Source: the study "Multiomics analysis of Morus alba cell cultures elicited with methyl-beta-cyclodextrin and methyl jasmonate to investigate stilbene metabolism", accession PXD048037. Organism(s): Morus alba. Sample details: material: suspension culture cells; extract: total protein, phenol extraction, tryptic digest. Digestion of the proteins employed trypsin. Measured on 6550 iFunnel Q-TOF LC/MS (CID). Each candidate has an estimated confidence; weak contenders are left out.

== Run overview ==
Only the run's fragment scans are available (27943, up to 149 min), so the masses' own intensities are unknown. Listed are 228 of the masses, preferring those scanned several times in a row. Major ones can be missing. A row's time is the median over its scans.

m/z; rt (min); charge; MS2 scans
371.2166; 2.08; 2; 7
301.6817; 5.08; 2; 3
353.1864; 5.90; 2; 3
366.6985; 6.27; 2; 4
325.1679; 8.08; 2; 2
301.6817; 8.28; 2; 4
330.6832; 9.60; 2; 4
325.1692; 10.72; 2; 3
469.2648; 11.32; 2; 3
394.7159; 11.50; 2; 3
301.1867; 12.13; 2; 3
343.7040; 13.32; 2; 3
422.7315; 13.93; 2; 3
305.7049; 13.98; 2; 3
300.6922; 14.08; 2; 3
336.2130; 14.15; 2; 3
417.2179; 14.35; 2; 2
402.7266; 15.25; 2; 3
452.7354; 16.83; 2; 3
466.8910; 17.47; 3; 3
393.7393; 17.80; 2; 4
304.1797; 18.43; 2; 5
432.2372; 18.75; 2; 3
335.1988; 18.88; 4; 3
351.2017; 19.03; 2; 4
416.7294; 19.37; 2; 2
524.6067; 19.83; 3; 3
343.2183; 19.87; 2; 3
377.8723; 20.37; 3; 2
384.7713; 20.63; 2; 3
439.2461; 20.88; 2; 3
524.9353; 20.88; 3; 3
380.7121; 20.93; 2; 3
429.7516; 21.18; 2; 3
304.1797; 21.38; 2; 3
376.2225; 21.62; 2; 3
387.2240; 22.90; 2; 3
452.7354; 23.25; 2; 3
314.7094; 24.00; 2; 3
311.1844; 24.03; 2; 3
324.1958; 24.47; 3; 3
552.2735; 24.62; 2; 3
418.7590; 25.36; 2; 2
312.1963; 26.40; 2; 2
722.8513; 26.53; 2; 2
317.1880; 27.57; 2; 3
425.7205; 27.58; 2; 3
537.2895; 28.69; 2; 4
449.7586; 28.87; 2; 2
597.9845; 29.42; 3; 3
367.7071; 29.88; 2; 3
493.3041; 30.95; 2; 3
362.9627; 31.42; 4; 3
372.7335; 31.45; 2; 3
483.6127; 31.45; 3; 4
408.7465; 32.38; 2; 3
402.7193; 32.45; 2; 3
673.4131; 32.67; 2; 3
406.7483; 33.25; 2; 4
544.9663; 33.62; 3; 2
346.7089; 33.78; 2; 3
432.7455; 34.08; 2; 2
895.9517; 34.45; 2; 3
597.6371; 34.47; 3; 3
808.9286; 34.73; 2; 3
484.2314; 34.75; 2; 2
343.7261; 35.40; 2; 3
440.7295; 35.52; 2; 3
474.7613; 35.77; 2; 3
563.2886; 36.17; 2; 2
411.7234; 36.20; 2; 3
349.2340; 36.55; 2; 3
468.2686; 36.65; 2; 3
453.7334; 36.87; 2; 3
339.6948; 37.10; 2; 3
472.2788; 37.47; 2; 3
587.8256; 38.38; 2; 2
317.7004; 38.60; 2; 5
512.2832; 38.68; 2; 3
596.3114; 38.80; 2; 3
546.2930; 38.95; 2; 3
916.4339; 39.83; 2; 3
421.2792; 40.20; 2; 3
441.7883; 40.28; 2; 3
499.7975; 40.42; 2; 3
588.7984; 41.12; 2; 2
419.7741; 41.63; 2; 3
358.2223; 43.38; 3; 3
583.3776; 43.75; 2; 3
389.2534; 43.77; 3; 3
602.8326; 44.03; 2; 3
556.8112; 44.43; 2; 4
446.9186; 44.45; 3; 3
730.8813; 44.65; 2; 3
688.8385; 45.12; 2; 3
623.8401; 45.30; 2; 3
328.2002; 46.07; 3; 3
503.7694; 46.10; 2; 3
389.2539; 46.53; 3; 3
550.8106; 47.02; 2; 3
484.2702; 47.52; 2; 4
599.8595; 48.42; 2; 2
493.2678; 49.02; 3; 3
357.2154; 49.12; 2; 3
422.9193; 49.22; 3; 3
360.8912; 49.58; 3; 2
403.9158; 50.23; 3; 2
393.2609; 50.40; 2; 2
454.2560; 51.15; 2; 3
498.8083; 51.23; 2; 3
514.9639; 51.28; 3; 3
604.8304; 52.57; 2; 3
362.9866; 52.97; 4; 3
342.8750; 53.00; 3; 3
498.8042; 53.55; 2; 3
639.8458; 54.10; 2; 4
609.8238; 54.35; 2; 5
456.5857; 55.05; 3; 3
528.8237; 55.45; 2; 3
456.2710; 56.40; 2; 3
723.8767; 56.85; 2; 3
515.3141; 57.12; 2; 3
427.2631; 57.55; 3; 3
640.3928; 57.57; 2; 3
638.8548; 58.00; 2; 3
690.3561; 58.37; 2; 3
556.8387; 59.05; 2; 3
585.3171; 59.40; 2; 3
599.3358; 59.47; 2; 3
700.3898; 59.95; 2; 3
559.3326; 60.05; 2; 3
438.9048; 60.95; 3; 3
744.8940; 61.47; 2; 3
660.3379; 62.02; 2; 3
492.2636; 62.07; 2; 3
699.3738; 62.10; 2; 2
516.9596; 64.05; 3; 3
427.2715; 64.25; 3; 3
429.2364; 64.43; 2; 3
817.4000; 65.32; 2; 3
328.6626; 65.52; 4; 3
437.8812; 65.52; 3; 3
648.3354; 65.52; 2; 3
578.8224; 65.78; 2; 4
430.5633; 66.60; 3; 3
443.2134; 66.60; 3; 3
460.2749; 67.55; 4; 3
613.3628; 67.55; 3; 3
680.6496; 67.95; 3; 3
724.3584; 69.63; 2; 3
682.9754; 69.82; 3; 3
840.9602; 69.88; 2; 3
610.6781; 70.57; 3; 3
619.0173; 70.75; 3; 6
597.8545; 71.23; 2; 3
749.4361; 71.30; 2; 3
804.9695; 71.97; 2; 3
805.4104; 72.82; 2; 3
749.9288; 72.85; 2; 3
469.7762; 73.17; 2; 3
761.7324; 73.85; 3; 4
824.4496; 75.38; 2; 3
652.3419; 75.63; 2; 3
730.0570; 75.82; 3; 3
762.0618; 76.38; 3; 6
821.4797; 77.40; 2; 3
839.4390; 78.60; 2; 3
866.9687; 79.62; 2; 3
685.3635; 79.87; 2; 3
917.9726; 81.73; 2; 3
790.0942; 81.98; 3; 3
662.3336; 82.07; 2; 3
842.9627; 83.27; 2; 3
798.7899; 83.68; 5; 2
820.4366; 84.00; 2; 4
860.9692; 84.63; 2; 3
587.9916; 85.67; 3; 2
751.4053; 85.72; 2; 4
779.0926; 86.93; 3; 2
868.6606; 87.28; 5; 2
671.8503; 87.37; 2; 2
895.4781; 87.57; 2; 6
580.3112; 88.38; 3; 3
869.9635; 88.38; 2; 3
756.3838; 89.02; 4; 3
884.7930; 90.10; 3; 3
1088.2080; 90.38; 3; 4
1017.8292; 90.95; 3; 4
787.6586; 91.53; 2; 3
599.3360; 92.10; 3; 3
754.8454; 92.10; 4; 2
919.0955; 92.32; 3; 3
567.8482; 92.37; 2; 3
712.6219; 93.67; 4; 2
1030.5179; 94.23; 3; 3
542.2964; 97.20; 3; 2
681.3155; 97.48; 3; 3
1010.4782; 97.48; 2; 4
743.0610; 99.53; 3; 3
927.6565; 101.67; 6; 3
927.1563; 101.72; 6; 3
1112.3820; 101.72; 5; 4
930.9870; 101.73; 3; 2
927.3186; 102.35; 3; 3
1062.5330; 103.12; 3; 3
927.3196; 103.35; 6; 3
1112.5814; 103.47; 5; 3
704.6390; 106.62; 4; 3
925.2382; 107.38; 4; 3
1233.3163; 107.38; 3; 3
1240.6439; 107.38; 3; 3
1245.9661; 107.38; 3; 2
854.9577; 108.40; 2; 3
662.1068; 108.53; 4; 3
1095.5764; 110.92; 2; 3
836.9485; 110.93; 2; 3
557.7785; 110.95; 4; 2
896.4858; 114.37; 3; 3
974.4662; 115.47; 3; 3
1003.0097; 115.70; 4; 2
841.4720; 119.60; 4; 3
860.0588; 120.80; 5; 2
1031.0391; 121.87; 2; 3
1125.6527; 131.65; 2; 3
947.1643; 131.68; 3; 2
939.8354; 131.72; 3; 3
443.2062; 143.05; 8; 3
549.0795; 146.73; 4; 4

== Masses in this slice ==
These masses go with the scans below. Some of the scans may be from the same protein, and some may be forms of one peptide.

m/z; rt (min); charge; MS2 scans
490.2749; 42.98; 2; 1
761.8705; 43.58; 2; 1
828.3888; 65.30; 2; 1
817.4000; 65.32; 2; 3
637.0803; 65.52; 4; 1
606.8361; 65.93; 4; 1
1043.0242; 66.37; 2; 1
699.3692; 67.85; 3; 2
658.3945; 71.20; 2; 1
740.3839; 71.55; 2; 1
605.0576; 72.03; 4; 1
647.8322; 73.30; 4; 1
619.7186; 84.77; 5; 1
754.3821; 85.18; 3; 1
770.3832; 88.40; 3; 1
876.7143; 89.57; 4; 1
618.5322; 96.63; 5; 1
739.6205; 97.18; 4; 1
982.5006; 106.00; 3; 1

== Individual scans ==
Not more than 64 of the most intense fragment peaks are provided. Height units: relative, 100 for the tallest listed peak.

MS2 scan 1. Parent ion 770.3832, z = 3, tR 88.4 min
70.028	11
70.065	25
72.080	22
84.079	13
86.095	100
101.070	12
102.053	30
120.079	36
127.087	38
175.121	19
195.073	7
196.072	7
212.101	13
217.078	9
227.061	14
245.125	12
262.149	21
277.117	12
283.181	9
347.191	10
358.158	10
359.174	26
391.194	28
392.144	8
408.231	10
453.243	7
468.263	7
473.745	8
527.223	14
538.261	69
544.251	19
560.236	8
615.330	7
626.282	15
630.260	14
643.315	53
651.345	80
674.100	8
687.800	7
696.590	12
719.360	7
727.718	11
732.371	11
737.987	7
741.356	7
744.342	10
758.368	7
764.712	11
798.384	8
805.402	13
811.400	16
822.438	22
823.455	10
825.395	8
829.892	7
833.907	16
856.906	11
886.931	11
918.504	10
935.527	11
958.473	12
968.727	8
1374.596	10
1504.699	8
Best hit: NPFGQVPAFEDGDLK[Carbamyl]LFESR [90%]
Protein: glutathione transferase (L484_009075, W9QWQ9, Morus notabilis)
Peaks accounted for: 70.07 imm P, 72.08 imm V, 86.10 imm L/I, 101.07 imm Q, 120.08 imm F, 175.12 y1, 195.07 b2-NH3, 212.10 b2, 245.13 y2-NH3, 262.15 y2, 277.12 internal-FE, 359.17 b3, 391.19 y3, 392.14 internal-FED, 468.26 y7^2, 527.22 b5-NH3, 538.26 y4, 544.25 b5, 560.24 internal-PAFED, 626.28 b6-NH3, 643.32 b6, 651.35 y5, 741.36 y12-NH3^2, 764.71 precursor-NH3^3, 811.40 b8, 822.44 y6, 825.40 y14-NH3^2, 829.89 b15^2, 833.91 y14^2, 918.50 y7-NH3, 935.53 y7, 958.47 b9, 1374.60 b13

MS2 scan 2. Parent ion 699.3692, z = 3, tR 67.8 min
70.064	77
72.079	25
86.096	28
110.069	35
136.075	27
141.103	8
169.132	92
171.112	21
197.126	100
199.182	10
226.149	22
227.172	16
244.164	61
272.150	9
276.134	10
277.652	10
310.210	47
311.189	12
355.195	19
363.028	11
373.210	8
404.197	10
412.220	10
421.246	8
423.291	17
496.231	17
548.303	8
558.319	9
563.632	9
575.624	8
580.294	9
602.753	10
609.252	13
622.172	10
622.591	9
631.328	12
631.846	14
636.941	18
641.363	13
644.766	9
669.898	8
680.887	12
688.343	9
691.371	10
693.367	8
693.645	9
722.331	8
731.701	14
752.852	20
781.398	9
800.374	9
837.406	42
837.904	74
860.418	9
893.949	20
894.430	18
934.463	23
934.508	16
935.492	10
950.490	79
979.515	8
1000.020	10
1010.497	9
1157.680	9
Best hit: PVILGLETDHSVVAEYEPK [85%]; alternatively something else [15%]
Protein: glutathione transferase (L484_009075, W9QWQ9, Morus notabilis)
Peaks accounted for: 70.06 imm P, 72.08 imm V, 86.10 imm L/I, 110.07 imm H, 136.08 imm Y, 169.13 a2, 171.11 internal-LG, 197.13 b2, 244.16 y2, 310.21 b3, 355.20 y3-H2O, 373.21 y3, 423.29 b4, 680.89 b13^2, 693.37 precursor-H2O^3, 800.37 y14-NH3^2, 837.41 y15^2, 837.90 y15^2+i, 893.95 y16^2, 950.49 y17^2, 1000.02 y18^2

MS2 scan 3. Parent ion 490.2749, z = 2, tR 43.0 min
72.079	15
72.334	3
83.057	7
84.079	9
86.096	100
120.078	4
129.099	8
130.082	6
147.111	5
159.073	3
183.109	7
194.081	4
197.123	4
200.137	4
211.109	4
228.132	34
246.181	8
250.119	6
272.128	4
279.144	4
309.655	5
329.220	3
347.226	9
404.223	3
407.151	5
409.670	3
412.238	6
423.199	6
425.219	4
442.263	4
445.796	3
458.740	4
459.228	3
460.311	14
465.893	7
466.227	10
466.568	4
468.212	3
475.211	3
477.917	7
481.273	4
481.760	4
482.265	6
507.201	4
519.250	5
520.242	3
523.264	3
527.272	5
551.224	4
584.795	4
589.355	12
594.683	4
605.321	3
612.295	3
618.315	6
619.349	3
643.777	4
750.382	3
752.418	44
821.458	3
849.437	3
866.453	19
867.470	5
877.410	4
Best hit: LNYELTVK [99%]
Protein: glutathione transferase (L484_009075, W9QWQ9, Morus notabilis)
Peaks accounted for: 72.08 imm V, 84.08 imm K-NH3, 86.10 imm L/I, 147.11 y1, 200.14 a2, 211.11 b2-NH3, 228.13 b2, 246.18 y2, 329.22 y3-H2O, 347.23 y3, 407.15 internal-NYE, 425.22 y7-NH3^2, 460.31 y4, 481.27 precursor-H2O^2, 481.76 precursor-NH3^2, 520.24 b4, 589.36 y5, 752.42 y6, 849.44 y7-NH3, 866.45 y7

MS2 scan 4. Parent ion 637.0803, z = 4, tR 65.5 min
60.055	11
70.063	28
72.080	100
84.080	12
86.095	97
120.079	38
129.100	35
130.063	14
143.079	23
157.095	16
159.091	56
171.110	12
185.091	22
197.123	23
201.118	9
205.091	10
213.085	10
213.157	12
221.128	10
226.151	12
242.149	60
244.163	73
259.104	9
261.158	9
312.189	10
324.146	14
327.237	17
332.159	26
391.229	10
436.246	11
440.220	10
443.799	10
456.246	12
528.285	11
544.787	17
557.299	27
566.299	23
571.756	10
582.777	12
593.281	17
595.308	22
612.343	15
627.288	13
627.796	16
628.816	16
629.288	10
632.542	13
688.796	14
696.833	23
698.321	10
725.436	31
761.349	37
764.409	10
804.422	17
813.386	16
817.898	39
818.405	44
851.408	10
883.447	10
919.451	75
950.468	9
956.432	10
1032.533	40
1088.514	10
Best hit: KQAVANLWIEVEAHHFDPNAQK [90%]
Protein: glutathione transferase (L484_009075, W9QWQ9, Morus notabilis)
Peaks accounted for: 70.06 imm P, 72.08 imm V, 84.08 imm K-NH3, 86.10 imm L/I, 120.08 b2-H2O^2, 129.10 y1-H2O, 159.09 imm W, 242.15 internal-AVA, 557.30 y5, 582.78 y10^2, 595.31 b6-NH3, 612.34 b6, 696.83 y12^2, 725.44 b7, 761.35 y13^2, 817.90 y14^2, 818.41 y14^2+i

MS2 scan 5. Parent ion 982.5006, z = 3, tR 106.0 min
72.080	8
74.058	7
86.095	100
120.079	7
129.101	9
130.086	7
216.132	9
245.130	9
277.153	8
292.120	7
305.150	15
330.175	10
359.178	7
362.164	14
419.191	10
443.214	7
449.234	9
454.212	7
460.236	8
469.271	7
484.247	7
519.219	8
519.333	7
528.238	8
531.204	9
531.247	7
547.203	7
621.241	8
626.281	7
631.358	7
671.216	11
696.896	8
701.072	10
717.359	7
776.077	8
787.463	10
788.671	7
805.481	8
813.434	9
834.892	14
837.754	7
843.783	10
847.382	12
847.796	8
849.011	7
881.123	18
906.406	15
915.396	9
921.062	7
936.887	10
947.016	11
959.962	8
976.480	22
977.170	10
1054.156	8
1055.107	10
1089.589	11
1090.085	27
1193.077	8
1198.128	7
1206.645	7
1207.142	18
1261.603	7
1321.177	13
Best hit: [Formyl]-YLGGDSFTLADLHHLPTIQYLLGSSAK [35%]; alternatively something else [65%]
Protein: glutathione transferase (L484_009075, W9QWQ9, Morus notabilis), if the peptide is right
Peaks accounted for: 86.10 imm L/I, 120.08 imm F, 129.10 y1-H2O, 130.09 y1-NH3, 277.15 a2, 305.15 b2, 419.19 b4, 449.23 y5, 621.24 b6, 834.89 b15^2, 881.12 y25^3, 947.02 y17^2, 1089.59 y20^2, 1090.09 y20^2+i, 1198.13 y22-NH3^2, 1206.65 y22^2, 1207.14 y22^2+i, 1321.18 b24^2

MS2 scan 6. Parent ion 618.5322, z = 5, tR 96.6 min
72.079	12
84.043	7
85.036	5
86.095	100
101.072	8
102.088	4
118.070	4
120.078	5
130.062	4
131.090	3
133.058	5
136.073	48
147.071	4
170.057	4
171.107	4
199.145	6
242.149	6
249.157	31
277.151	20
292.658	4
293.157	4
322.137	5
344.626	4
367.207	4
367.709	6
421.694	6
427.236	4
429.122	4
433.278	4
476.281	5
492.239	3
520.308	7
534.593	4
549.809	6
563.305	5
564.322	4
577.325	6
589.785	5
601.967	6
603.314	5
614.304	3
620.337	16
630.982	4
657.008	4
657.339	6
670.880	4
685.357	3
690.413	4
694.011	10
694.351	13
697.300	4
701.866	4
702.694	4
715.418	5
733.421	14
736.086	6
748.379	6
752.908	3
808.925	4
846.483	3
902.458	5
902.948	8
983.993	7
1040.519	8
Best hit: YLGGDSFTLADLHHLPTIQYLLGSSAKK[Carbamyl] [20%]; alternatively YLGGDSFTLADLHHLPTIQYLLGSSAK[Carbamyl]K [20%]; alternatively something else [60%]
Protein: glutathione transferase (L484_009075, W9QWQ9, Morus notabilis), if the peptide is right
Peaks accounted for (best match): 84.04 imm Q-NH3, 86.10 imm L/I, 120.08 imm F, 136.07 imm Y, 242.15 internal-IQ, 249.16 a2, 277.15 b2, 367.21 y7^2, 476.28 y4, 563.31 y5, 603.31 y6-NH3, 620.34 y6, 694.01 b19^3, 694.35 b19^3+i, 715.42 y7-H2O, 733.42 y7, 748.38 b20^3, 846.48 y8, 1040.52 b19^2

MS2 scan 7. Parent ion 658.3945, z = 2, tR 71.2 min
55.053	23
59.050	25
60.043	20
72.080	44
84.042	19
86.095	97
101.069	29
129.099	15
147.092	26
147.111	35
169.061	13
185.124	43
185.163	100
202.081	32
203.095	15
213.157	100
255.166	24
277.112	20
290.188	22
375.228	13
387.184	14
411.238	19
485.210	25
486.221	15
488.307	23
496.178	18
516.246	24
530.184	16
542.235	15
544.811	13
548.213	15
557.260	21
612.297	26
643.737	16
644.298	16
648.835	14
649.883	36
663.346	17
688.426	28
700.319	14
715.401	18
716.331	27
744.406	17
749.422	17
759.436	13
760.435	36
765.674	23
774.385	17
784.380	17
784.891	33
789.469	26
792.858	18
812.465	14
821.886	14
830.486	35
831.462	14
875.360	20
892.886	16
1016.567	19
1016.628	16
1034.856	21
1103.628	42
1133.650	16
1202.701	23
Best hit: LVSNLTSIIEVK [99%]
Protein: Protein INVOLVED IN DE NOVO 2 (L484_011413, W9S8M7, Morus notabilis)
Peaks accounted for: 72.08 imm V, 86.10 imm L/I, 147.11 y1, 185.16 a2, 213.16 b2, 375.23 y3, 488.31 y4, 649.88 precursor-NH3^2, 688.43 y6, 715.40 b7, 789.47 y7, 1103.63 y10, 1202.70 y11

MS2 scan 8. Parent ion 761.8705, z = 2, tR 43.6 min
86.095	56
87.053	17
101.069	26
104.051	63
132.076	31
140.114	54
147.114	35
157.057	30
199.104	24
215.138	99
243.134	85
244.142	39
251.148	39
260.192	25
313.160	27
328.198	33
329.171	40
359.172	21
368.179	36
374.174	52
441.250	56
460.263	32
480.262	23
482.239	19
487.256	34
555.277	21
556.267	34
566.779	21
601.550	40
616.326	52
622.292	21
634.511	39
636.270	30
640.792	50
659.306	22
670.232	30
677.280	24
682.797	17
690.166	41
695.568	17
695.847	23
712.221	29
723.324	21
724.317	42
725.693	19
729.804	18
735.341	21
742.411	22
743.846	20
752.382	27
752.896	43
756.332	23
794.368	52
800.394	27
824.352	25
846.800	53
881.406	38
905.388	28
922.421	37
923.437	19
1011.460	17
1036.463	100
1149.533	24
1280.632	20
Best hit: EIMINQATSC[Carbamidomethyl]DLK [98%]
Protein: Small ribosomal subunit protein eS1 (L484_006165, W9QKG7, Morus notabilis)
Peaks accounted for: 86.10 imm L/I, 87.05 imm N, 101.07 imm Q, 104.05 imm M, 147.11 y1, 215.14 a2, 243.13 b2, 260.19 y2, 359.17 internal-MIN, 374.17 b3, 487.26 b4, 566.78 y10-NH3^2, 622.29 y5, 640.79 y11^2, 723.32 y6, 794.37 y7, 800.39 b7, 905.39 y8-NH3, 922.42 y8, 1036.46 y9

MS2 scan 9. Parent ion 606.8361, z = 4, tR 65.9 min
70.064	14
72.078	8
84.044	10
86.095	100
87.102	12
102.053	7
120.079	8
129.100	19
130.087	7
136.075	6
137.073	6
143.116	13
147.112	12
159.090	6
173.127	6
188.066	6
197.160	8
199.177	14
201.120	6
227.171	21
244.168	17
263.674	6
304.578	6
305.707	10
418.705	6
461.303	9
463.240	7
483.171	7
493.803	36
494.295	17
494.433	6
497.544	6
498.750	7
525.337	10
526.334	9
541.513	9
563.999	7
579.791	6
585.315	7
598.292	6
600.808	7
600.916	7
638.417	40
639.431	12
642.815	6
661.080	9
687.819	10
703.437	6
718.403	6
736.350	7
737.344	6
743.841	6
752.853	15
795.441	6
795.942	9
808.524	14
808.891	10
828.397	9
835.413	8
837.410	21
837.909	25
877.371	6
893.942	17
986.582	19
Relative to scan 2, the neutral mass is about 328.23 Da heavier. The peaks in common include scan 2's y2, y15^2 and y16^2.
Best hit: TVKPVILGLETDHSVVAEYEPK [90%]
Protein: glutathione transferase (L484_009075, W9QWQ9, Morus notabilis)
Peaks accounted for: 70.06 imm P, 72.08 imm V, 84.04 imm E-H2O, 86.10 imm L/I, 102.05 imm E, 129.10 y1-H2O, 130.09 y1-NH3, 136.08 imm Y, 147.11 y1, 173.13 a2, 201.12 b2, 244.17 y2, 461.30 b9^2, 525.34 b5, 579.79 y10^2, 638.42 b6, 687.82 y12^2, 736.35 y6, 743.84 y13-NH3^2, 795.44 b15^2, 795.94 b15^2+i, 808.52 b8, 808.89 y14^2, 828.40 y15-H2O^2, 835.41 y7, 837.41 y15^2, 837.91 y15^2+i, 893.94 y16^2

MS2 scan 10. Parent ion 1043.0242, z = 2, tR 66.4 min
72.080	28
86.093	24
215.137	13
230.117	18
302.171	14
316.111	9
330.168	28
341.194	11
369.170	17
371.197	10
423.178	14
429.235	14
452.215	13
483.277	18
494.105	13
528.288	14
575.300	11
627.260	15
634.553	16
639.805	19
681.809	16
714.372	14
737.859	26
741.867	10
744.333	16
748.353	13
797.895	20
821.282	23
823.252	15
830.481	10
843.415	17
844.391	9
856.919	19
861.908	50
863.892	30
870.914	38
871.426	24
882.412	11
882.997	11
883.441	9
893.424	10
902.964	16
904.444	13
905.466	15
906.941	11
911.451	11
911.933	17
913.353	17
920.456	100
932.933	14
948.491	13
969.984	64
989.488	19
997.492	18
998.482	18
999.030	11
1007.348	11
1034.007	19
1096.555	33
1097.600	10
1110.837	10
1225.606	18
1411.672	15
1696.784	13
Best hit: VDRPADETIVEGEVTEVVGA [99%]
Protein: Small ribosomal subunit protein eS1 (L484_006165, W9QKG7, Morus notabilis)
Peaks accounted for: 72.08 imm V, 215.14 internal-TI, 316.11 internal-ADE, 330.17 internal-EVT, 371.20 b3, 429.24 internal-VTEV, 575.30 y6, 797.90 b15-NH3^2, 861.91 b16-H2O^2, 870.91 b16^2, 911.45 b17-H2O^2, 911.93 b17-NH3^2, 920.46 b17^2, 969.98 b18^2, 989.49 y10, 997.49 b9, 998.48 b19^2, 1034.01 precursor-H2O^2, 1096.56 b10, 1225.61 b11, 1411.67 b13

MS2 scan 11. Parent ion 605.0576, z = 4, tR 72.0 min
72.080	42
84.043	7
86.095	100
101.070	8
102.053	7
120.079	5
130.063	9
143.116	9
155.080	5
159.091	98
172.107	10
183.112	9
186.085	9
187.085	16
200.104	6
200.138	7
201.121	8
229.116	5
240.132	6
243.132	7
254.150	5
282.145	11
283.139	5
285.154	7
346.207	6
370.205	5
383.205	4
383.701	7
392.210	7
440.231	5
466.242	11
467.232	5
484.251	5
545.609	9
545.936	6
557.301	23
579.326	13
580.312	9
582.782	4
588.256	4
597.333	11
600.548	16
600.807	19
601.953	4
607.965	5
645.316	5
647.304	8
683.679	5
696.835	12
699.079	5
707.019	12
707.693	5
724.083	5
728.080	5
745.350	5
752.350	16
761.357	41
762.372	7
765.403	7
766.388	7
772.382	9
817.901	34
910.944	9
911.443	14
Compared with scan 4, this peptide measures about 128.09 Da lighter. Recurring here: that scan's y5, y10^2, y12^2, y13^2 and y14^2. Shifted by that mass: scan 4's b6 to 484.25 (b5 here), b7 to 597.33 (b6 here).
Best hit: QAVANLWIEVEAHHFDPNAQK [99%]
Protein: glutathione transferase (L484_009075, W9QWQ9, Morus notabilis)
Peaks accounted for: 72.08 imm V, 84.04 imm E-H2O, 86.10 imm L/I, 101.07 a1, 102.05 imm E, 120.08 imm F, 159.09 imm W, 172.11 a2, 186.09 internal-AN, 200.10 b2, 229.12 internal-EV, 243.13 internal-IE, 282.15 b3-NH3, 283.14 internal-PNA, 285.15 internal-VAN, 346.21 y3, 370.21 b4, 466.24 b5-H2O, 467.23 b5-NH3, 484.25 b5, 545.61 y14^3, 557.30 y5, 579.33 b6-H2O, 580.31 b6-NH3, 582.78 y10^2, 597.33 b6, 600.55 precursor-H2O^4, 600.81 precursor-NH3^4, 645.32 y16^3, 647.30 y11^2, 696.84 y12^2, 707.02 y18^3, 752.35 y13-H2O^2, 761.36 y13^2, 765.40 b7-H2O, 766.39 b7-NH3, 817.90 y14^2, 910.94 y15^2, 911.44 y15^2+i

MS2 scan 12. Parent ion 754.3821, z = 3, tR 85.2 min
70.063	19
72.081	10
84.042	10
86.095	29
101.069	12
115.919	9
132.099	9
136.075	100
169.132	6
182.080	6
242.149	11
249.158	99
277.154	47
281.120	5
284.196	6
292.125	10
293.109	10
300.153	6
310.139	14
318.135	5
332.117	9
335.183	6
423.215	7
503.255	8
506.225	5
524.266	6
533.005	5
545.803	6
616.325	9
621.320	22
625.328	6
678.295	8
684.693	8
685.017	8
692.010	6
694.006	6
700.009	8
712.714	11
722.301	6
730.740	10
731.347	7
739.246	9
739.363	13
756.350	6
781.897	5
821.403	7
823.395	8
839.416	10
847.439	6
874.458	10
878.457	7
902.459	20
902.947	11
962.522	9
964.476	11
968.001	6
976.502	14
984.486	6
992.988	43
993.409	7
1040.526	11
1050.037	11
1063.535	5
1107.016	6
Best hit: YLGGDSFTLADLHHLPTIQY [90%]
Protein: glutathione transferase (L484_009075, W9QWQ9, Morus notabilis)
Peaks accounted for: 70.06 imm P, 86.10 imm L/I, 101.07 imm Q, 136.08 imm Y, 182.08 y1, 242.15 internal-IQ, 249.16 a2, 277.15 b2, 293.11 y2-NH3, 300.15 internal-LAD, 310.14 y2, 506.23 b5, 524.27 y4, 621.32 y5, 722.30 b7-H2O, 878.46 y15^2, 964.48 y17^2, 976.50 b18^2, 984.49 y18-NH3^2, 992.99 y18^2, 1040.53 b19^2

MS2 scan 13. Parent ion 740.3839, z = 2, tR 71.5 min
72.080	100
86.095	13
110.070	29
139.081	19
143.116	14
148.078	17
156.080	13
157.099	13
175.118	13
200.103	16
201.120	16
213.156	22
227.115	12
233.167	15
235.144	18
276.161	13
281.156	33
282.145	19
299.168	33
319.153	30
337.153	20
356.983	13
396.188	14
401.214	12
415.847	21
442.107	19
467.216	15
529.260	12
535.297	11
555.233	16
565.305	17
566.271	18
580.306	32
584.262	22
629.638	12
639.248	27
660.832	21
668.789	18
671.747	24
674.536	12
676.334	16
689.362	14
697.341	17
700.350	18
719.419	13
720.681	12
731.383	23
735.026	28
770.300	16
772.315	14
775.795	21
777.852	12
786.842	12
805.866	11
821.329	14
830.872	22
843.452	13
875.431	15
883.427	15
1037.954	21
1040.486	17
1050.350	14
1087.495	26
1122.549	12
Best hit: QAVANLWIEVEAH [99%]
Protein: glutathione transferase (L484_009075, W9QWQ9, Morus notabilis)
Peaks accounted for: 72.08 imm V, 86.10 imm L/I, 110.07 imm H, 156.08 y1, 200.10 b2, 227.12 y2, 281.16 b3-H2O, 282.15 b3-NH3, 299.17 b3, 467.22 b5-NH3, 580.31 b6-NH3, 584.26 y5, 697.34 y6, 731.38 precursor-H2O^2, 883.43 y7

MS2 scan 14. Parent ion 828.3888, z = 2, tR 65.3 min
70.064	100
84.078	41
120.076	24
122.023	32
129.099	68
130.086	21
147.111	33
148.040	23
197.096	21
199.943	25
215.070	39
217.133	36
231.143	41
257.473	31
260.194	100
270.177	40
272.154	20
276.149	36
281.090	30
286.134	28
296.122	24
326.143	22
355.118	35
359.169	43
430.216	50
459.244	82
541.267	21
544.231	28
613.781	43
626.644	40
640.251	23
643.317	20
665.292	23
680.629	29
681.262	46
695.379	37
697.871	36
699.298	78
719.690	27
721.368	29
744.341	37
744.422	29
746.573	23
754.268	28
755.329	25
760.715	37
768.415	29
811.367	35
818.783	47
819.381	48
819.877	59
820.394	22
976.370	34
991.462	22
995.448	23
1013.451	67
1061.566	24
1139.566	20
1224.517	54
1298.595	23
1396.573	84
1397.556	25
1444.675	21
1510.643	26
Best hit: NPFGQVPAFEDGDLK with a sodium ion in place of a proton (+21.982 Da) (unlocalised) [40%]; alternatively something else [60%]
Protein: glutathione transferase (L484_009075, W9QWQ9, Morus notabilis), if the peptide is right
Peaks accounted for: 70.06 imm P, 130.09 y1-NH3, 147.11 y1, 260.19 y2, 359.17 b3, 643.32 b6, 681.26 y6-NH3, 819.38 precursor-H2O^2, 819.88 precursor-NH3^2, 995.45 y9-H2O, 1013.45 y9, 1224.52 b11, 1396.57 b13, 1444.68 y13

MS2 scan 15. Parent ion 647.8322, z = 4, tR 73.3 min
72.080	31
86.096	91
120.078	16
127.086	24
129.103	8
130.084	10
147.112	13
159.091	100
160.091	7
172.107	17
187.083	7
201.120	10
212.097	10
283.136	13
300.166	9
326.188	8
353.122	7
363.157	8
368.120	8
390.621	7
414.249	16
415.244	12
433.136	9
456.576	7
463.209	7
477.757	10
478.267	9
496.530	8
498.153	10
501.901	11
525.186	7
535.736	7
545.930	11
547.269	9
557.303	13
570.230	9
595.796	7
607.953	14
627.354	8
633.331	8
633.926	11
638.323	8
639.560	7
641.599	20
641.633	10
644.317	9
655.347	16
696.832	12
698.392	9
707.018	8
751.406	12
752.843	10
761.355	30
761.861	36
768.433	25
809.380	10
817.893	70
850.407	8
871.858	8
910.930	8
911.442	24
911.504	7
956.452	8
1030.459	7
Compared with scan 4, this peptide measures about 43.01 Da heavier. Recurring here: that scan's y5, y12^2, y13^2 and y14^2. Shifted by that mass: scan 4's b6 to 655.35, b7 to 768.43.
Best hit: K[Carbamyl]QAVANLWIEVEAHHFDPNAQK [75%]; alternatively [Carbamyl]-KQAVANLWIEVEAHHFDPNAQK [10%]
Protein: glutathione transferase (L484_009075, W9QWQ9, Morus notabilis)
Peaks accounted for (best match): 72.08 imm V, 86.10 imm L/I, 120.08 imm F, 129.10 y1-H2O, 130.08 y1-NH3, 147.11 y1, 159.09 imm W, 283.14 b2-NH3, 300.17 b2, 477.76 b8^2, 547.27 y9^2, 557.30 y5, 627.35 a6, 638.32 b6-NH3, 655.35 b6, 696.83 y12^2, 707.02 y18^3, 751.41 b7-NH3, 752.84 y13-NH3^2, 761.36 y13^2, 761.86 y13^2+i, 768.43 b7, 809.38 y14-NH3^2, 817.89 y14^2, 910.93 y15^2, 956.45 y8

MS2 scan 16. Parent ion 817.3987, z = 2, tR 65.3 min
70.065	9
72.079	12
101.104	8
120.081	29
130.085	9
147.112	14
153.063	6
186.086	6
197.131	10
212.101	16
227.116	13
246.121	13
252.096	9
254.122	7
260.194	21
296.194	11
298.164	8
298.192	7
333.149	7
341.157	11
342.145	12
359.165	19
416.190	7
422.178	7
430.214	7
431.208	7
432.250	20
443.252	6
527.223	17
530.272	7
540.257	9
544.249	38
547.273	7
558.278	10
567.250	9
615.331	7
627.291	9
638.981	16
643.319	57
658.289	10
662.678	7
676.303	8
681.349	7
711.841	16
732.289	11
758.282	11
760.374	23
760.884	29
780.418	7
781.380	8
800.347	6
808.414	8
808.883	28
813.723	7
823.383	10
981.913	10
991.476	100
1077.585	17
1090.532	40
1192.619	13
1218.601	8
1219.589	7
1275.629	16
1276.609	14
Relative to scan 1, the neutral mass is about 675.34 Da lighter. Shared peaks include scan 1's b2, b3, b5 and b6.
Best hit: NPFGQVPAFEDGDLK [99%]
Protein: glutathione transferase (L484_009075, W9QWQ9, Morus notabilis)
Peaks accounted for: 70.07 imm P, 72.08 imm V, 120.08 imm F, 130.09 y1-NH3, 147.11 y1, 186.09 internal-GQ, 212.10 b2, 260.19 y2, 341.16 b3-H2O, 342.15 b3-NH3, 359.17 b3, 416.19 b4, 432.25 y4, 527.22 b5-NH3, 544.25 b5, 547.27 y5, 643.32 b6, 676.30 y6, 711.84 y13^2, 760.37 y14^2, 808.88 precursor-NH3^2, 823.38 y7, 991.48 y9, 1090.53 y10, 1218.60 y11, 1275.63 y12
Probable co-eluting peptide: LTVEDPVTVEYITR, charge 2, m/z 817.93; its peaks: 558.28 b5, 681.35 y5, 780.42 y6, 1077.59 y9, 1192.62 y10

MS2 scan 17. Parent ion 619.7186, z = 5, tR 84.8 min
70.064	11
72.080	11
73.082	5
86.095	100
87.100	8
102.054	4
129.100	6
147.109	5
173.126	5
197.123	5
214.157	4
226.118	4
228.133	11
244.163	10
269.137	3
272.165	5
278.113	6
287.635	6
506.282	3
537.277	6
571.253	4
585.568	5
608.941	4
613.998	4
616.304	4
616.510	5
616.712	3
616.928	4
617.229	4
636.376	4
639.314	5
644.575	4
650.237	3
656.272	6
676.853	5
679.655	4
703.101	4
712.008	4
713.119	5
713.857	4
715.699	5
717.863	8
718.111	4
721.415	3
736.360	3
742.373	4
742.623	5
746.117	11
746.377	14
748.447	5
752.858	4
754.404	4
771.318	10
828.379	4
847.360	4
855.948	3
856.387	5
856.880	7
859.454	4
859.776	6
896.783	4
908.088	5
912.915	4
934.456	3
Best hit: no peptide assigned

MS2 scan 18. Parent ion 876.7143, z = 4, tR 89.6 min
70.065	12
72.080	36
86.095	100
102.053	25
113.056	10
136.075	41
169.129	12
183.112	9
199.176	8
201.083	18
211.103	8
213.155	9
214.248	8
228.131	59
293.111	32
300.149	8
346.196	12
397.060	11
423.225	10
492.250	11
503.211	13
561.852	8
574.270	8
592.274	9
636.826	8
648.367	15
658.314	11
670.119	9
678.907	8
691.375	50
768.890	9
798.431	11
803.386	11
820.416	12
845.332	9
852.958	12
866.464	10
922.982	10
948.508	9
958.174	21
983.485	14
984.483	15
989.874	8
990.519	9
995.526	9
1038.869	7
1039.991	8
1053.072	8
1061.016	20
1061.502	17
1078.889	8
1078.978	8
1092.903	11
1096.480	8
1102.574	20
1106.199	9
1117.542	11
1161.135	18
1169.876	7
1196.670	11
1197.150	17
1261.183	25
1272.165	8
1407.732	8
Best hit: LNYELTVKPVILGLETDHSVVAEYEPK[Carbamyl]FEK [25%]; alternatively LNYELTVKPVILGLETDHSVVAEYEPKFEK[Carbamyl] [15%]; alternatively something else [60%]
Protein: glutathione transferase (L484_009075, W9QWQ9, Morus notabilis), if the peptide is right
Peaks accounted for (best match): 70.07 imm P, 72.08 imm V, 86.10 imm L/I, 102.05 imm E, 136.08 imm Y, 228.13 b2, 293.11 internal-YE, 346.20 y5^2, 423.23 y3, 492.25 y7^2, 503.21 b4-NH3, 574.27 y14^3, 592.27 y9^2, 691.38 y5, 803.39 y13^2, 820.42 y6, 983.49 y7, 984.48 y7+i, 995.53 y26^3, 1053.07 b19-H2O^2, 1061.02 y18^2, 1092.90 y28^3, 1117.54 y19^2, 1161.14 b21^2, 1196.67 b22^2, 1261.18 b23^2, 1272.17 y22^2

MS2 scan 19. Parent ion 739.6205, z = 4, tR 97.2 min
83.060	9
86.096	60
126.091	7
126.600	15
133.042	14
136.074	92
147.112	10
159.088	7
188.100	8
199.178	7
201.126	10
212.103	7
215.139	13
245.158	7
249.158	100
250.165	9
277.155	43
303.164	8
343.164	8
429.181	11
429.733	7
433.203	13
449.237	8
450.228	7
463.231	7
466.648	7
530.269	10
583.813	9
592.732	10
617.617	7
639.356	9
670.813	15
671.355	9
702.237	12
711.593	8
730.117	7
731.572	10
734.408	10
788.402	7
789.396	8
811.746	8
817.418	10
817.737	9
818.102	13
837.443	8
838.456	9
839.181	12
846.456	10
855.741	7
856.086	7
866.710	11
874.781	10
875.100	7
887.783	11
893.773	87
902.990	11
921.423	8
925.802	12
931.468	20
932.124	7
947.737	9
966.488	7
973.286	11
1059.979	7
Best hit: unknown

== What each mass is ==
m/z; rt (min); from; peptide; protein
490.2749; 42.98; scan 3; LNYELTVK; glutathione transferase (W9QWQ9)
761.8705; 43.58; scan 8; EIMINQATSC[Carbamidomethyl]DLK; Small ribosomal subunit protein eS1 (W9QKG7)
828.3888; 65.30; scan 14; NPFGQVPAFEDGDLK plus a sodium ion in place of a proton (+21.982 Da), site not determined (only a guess); glutathione transferase (W9QWQ9), if the peptide is right
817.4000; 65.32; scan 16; NPFGQVPAFEDGDLK; glutathione transferase (W9QWQ9)
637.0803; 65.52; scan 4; KQAVANLWIEVEAHHFDPNAQK; glutathione transferase (W9QWQ9)
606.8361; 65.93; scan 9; TVKPVILGLETDHSVVAEYEPK; glutathione transferase (W9QWQ9)
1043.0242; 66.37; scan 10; VDRPADETIVEGEVTEVVGA; Small ribosomal subunit protein eS1 (W9QKG7)
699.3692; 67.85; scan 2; PVILGLETDHSVVAEYEPK; glutathione transferase (W9QWQ9)
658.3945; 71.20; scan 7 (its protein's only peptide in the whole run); LVSNLTSIIEVK; Protein INVOLVED IN DE NOVO 2 (W9S8M7) (rests on one peptide)
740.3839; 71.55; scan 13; QAVANLWIEVEAH; glutathione transferase (W9QWQ9)
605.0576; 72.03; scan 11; QAVANLWIEVEAHHFDPNAQK; glutathione transferase (W9QWQ9)
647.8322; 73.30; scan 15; K[Carbamyl]QAVANLWIEVEAHHFDPNAQK (site uncertain); glutathione transferase (W9QWQ9)
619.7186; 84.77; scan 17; unlabelled; -
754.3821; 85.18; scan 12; YLGGDSFTLADLHHLPTIQY; glutathione transferase (W9QWQ9)
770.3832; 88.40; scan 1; NPFGQVPAFEDGDLK[Carbamyl]LFESR; glutathione transferase (W9QWQ9)
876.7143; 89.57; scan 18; LNYELTVKPVILGLETDHSVVAEYEPK[Carbamyl]FEK (only a guess); glutathione transferase (W9QWQ9), if the peptide is right
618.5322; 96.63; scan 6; YLGGDSFTLADLHHLPTIQYLLGSSAKK[Carbamyl] (only a guess); glutathione transferase (W9QWQ9), if the peptide is right
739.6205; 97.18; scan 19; unlabelled; -
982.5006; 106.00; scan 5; [Formyl]-YLGGDSFTLADLHHLPTIQYLLGSSAK (only a guess); glutathione transferase (W9QWQ9), if the peptide is right

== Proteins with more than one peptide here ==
- Scans 1, 2, 3, 4, 9, 11, 12, 13, 15 and 16: 9 peptides of glutathione transferase (L484_009075, W9QWQ9, Morus notabilis). These scans cover residues 50-69, 93-141 and 158-177 of its 223 residues. Scans 5, 6, 14 and 18 may belong here too.
- Scans 8 and 10: 2 peptides of Small ribosomal subunit protein eS1 (L484_006165, W9QKG7, Morus notabilis). These scans cover residues 170-182 and 243-262 of its 262 residues.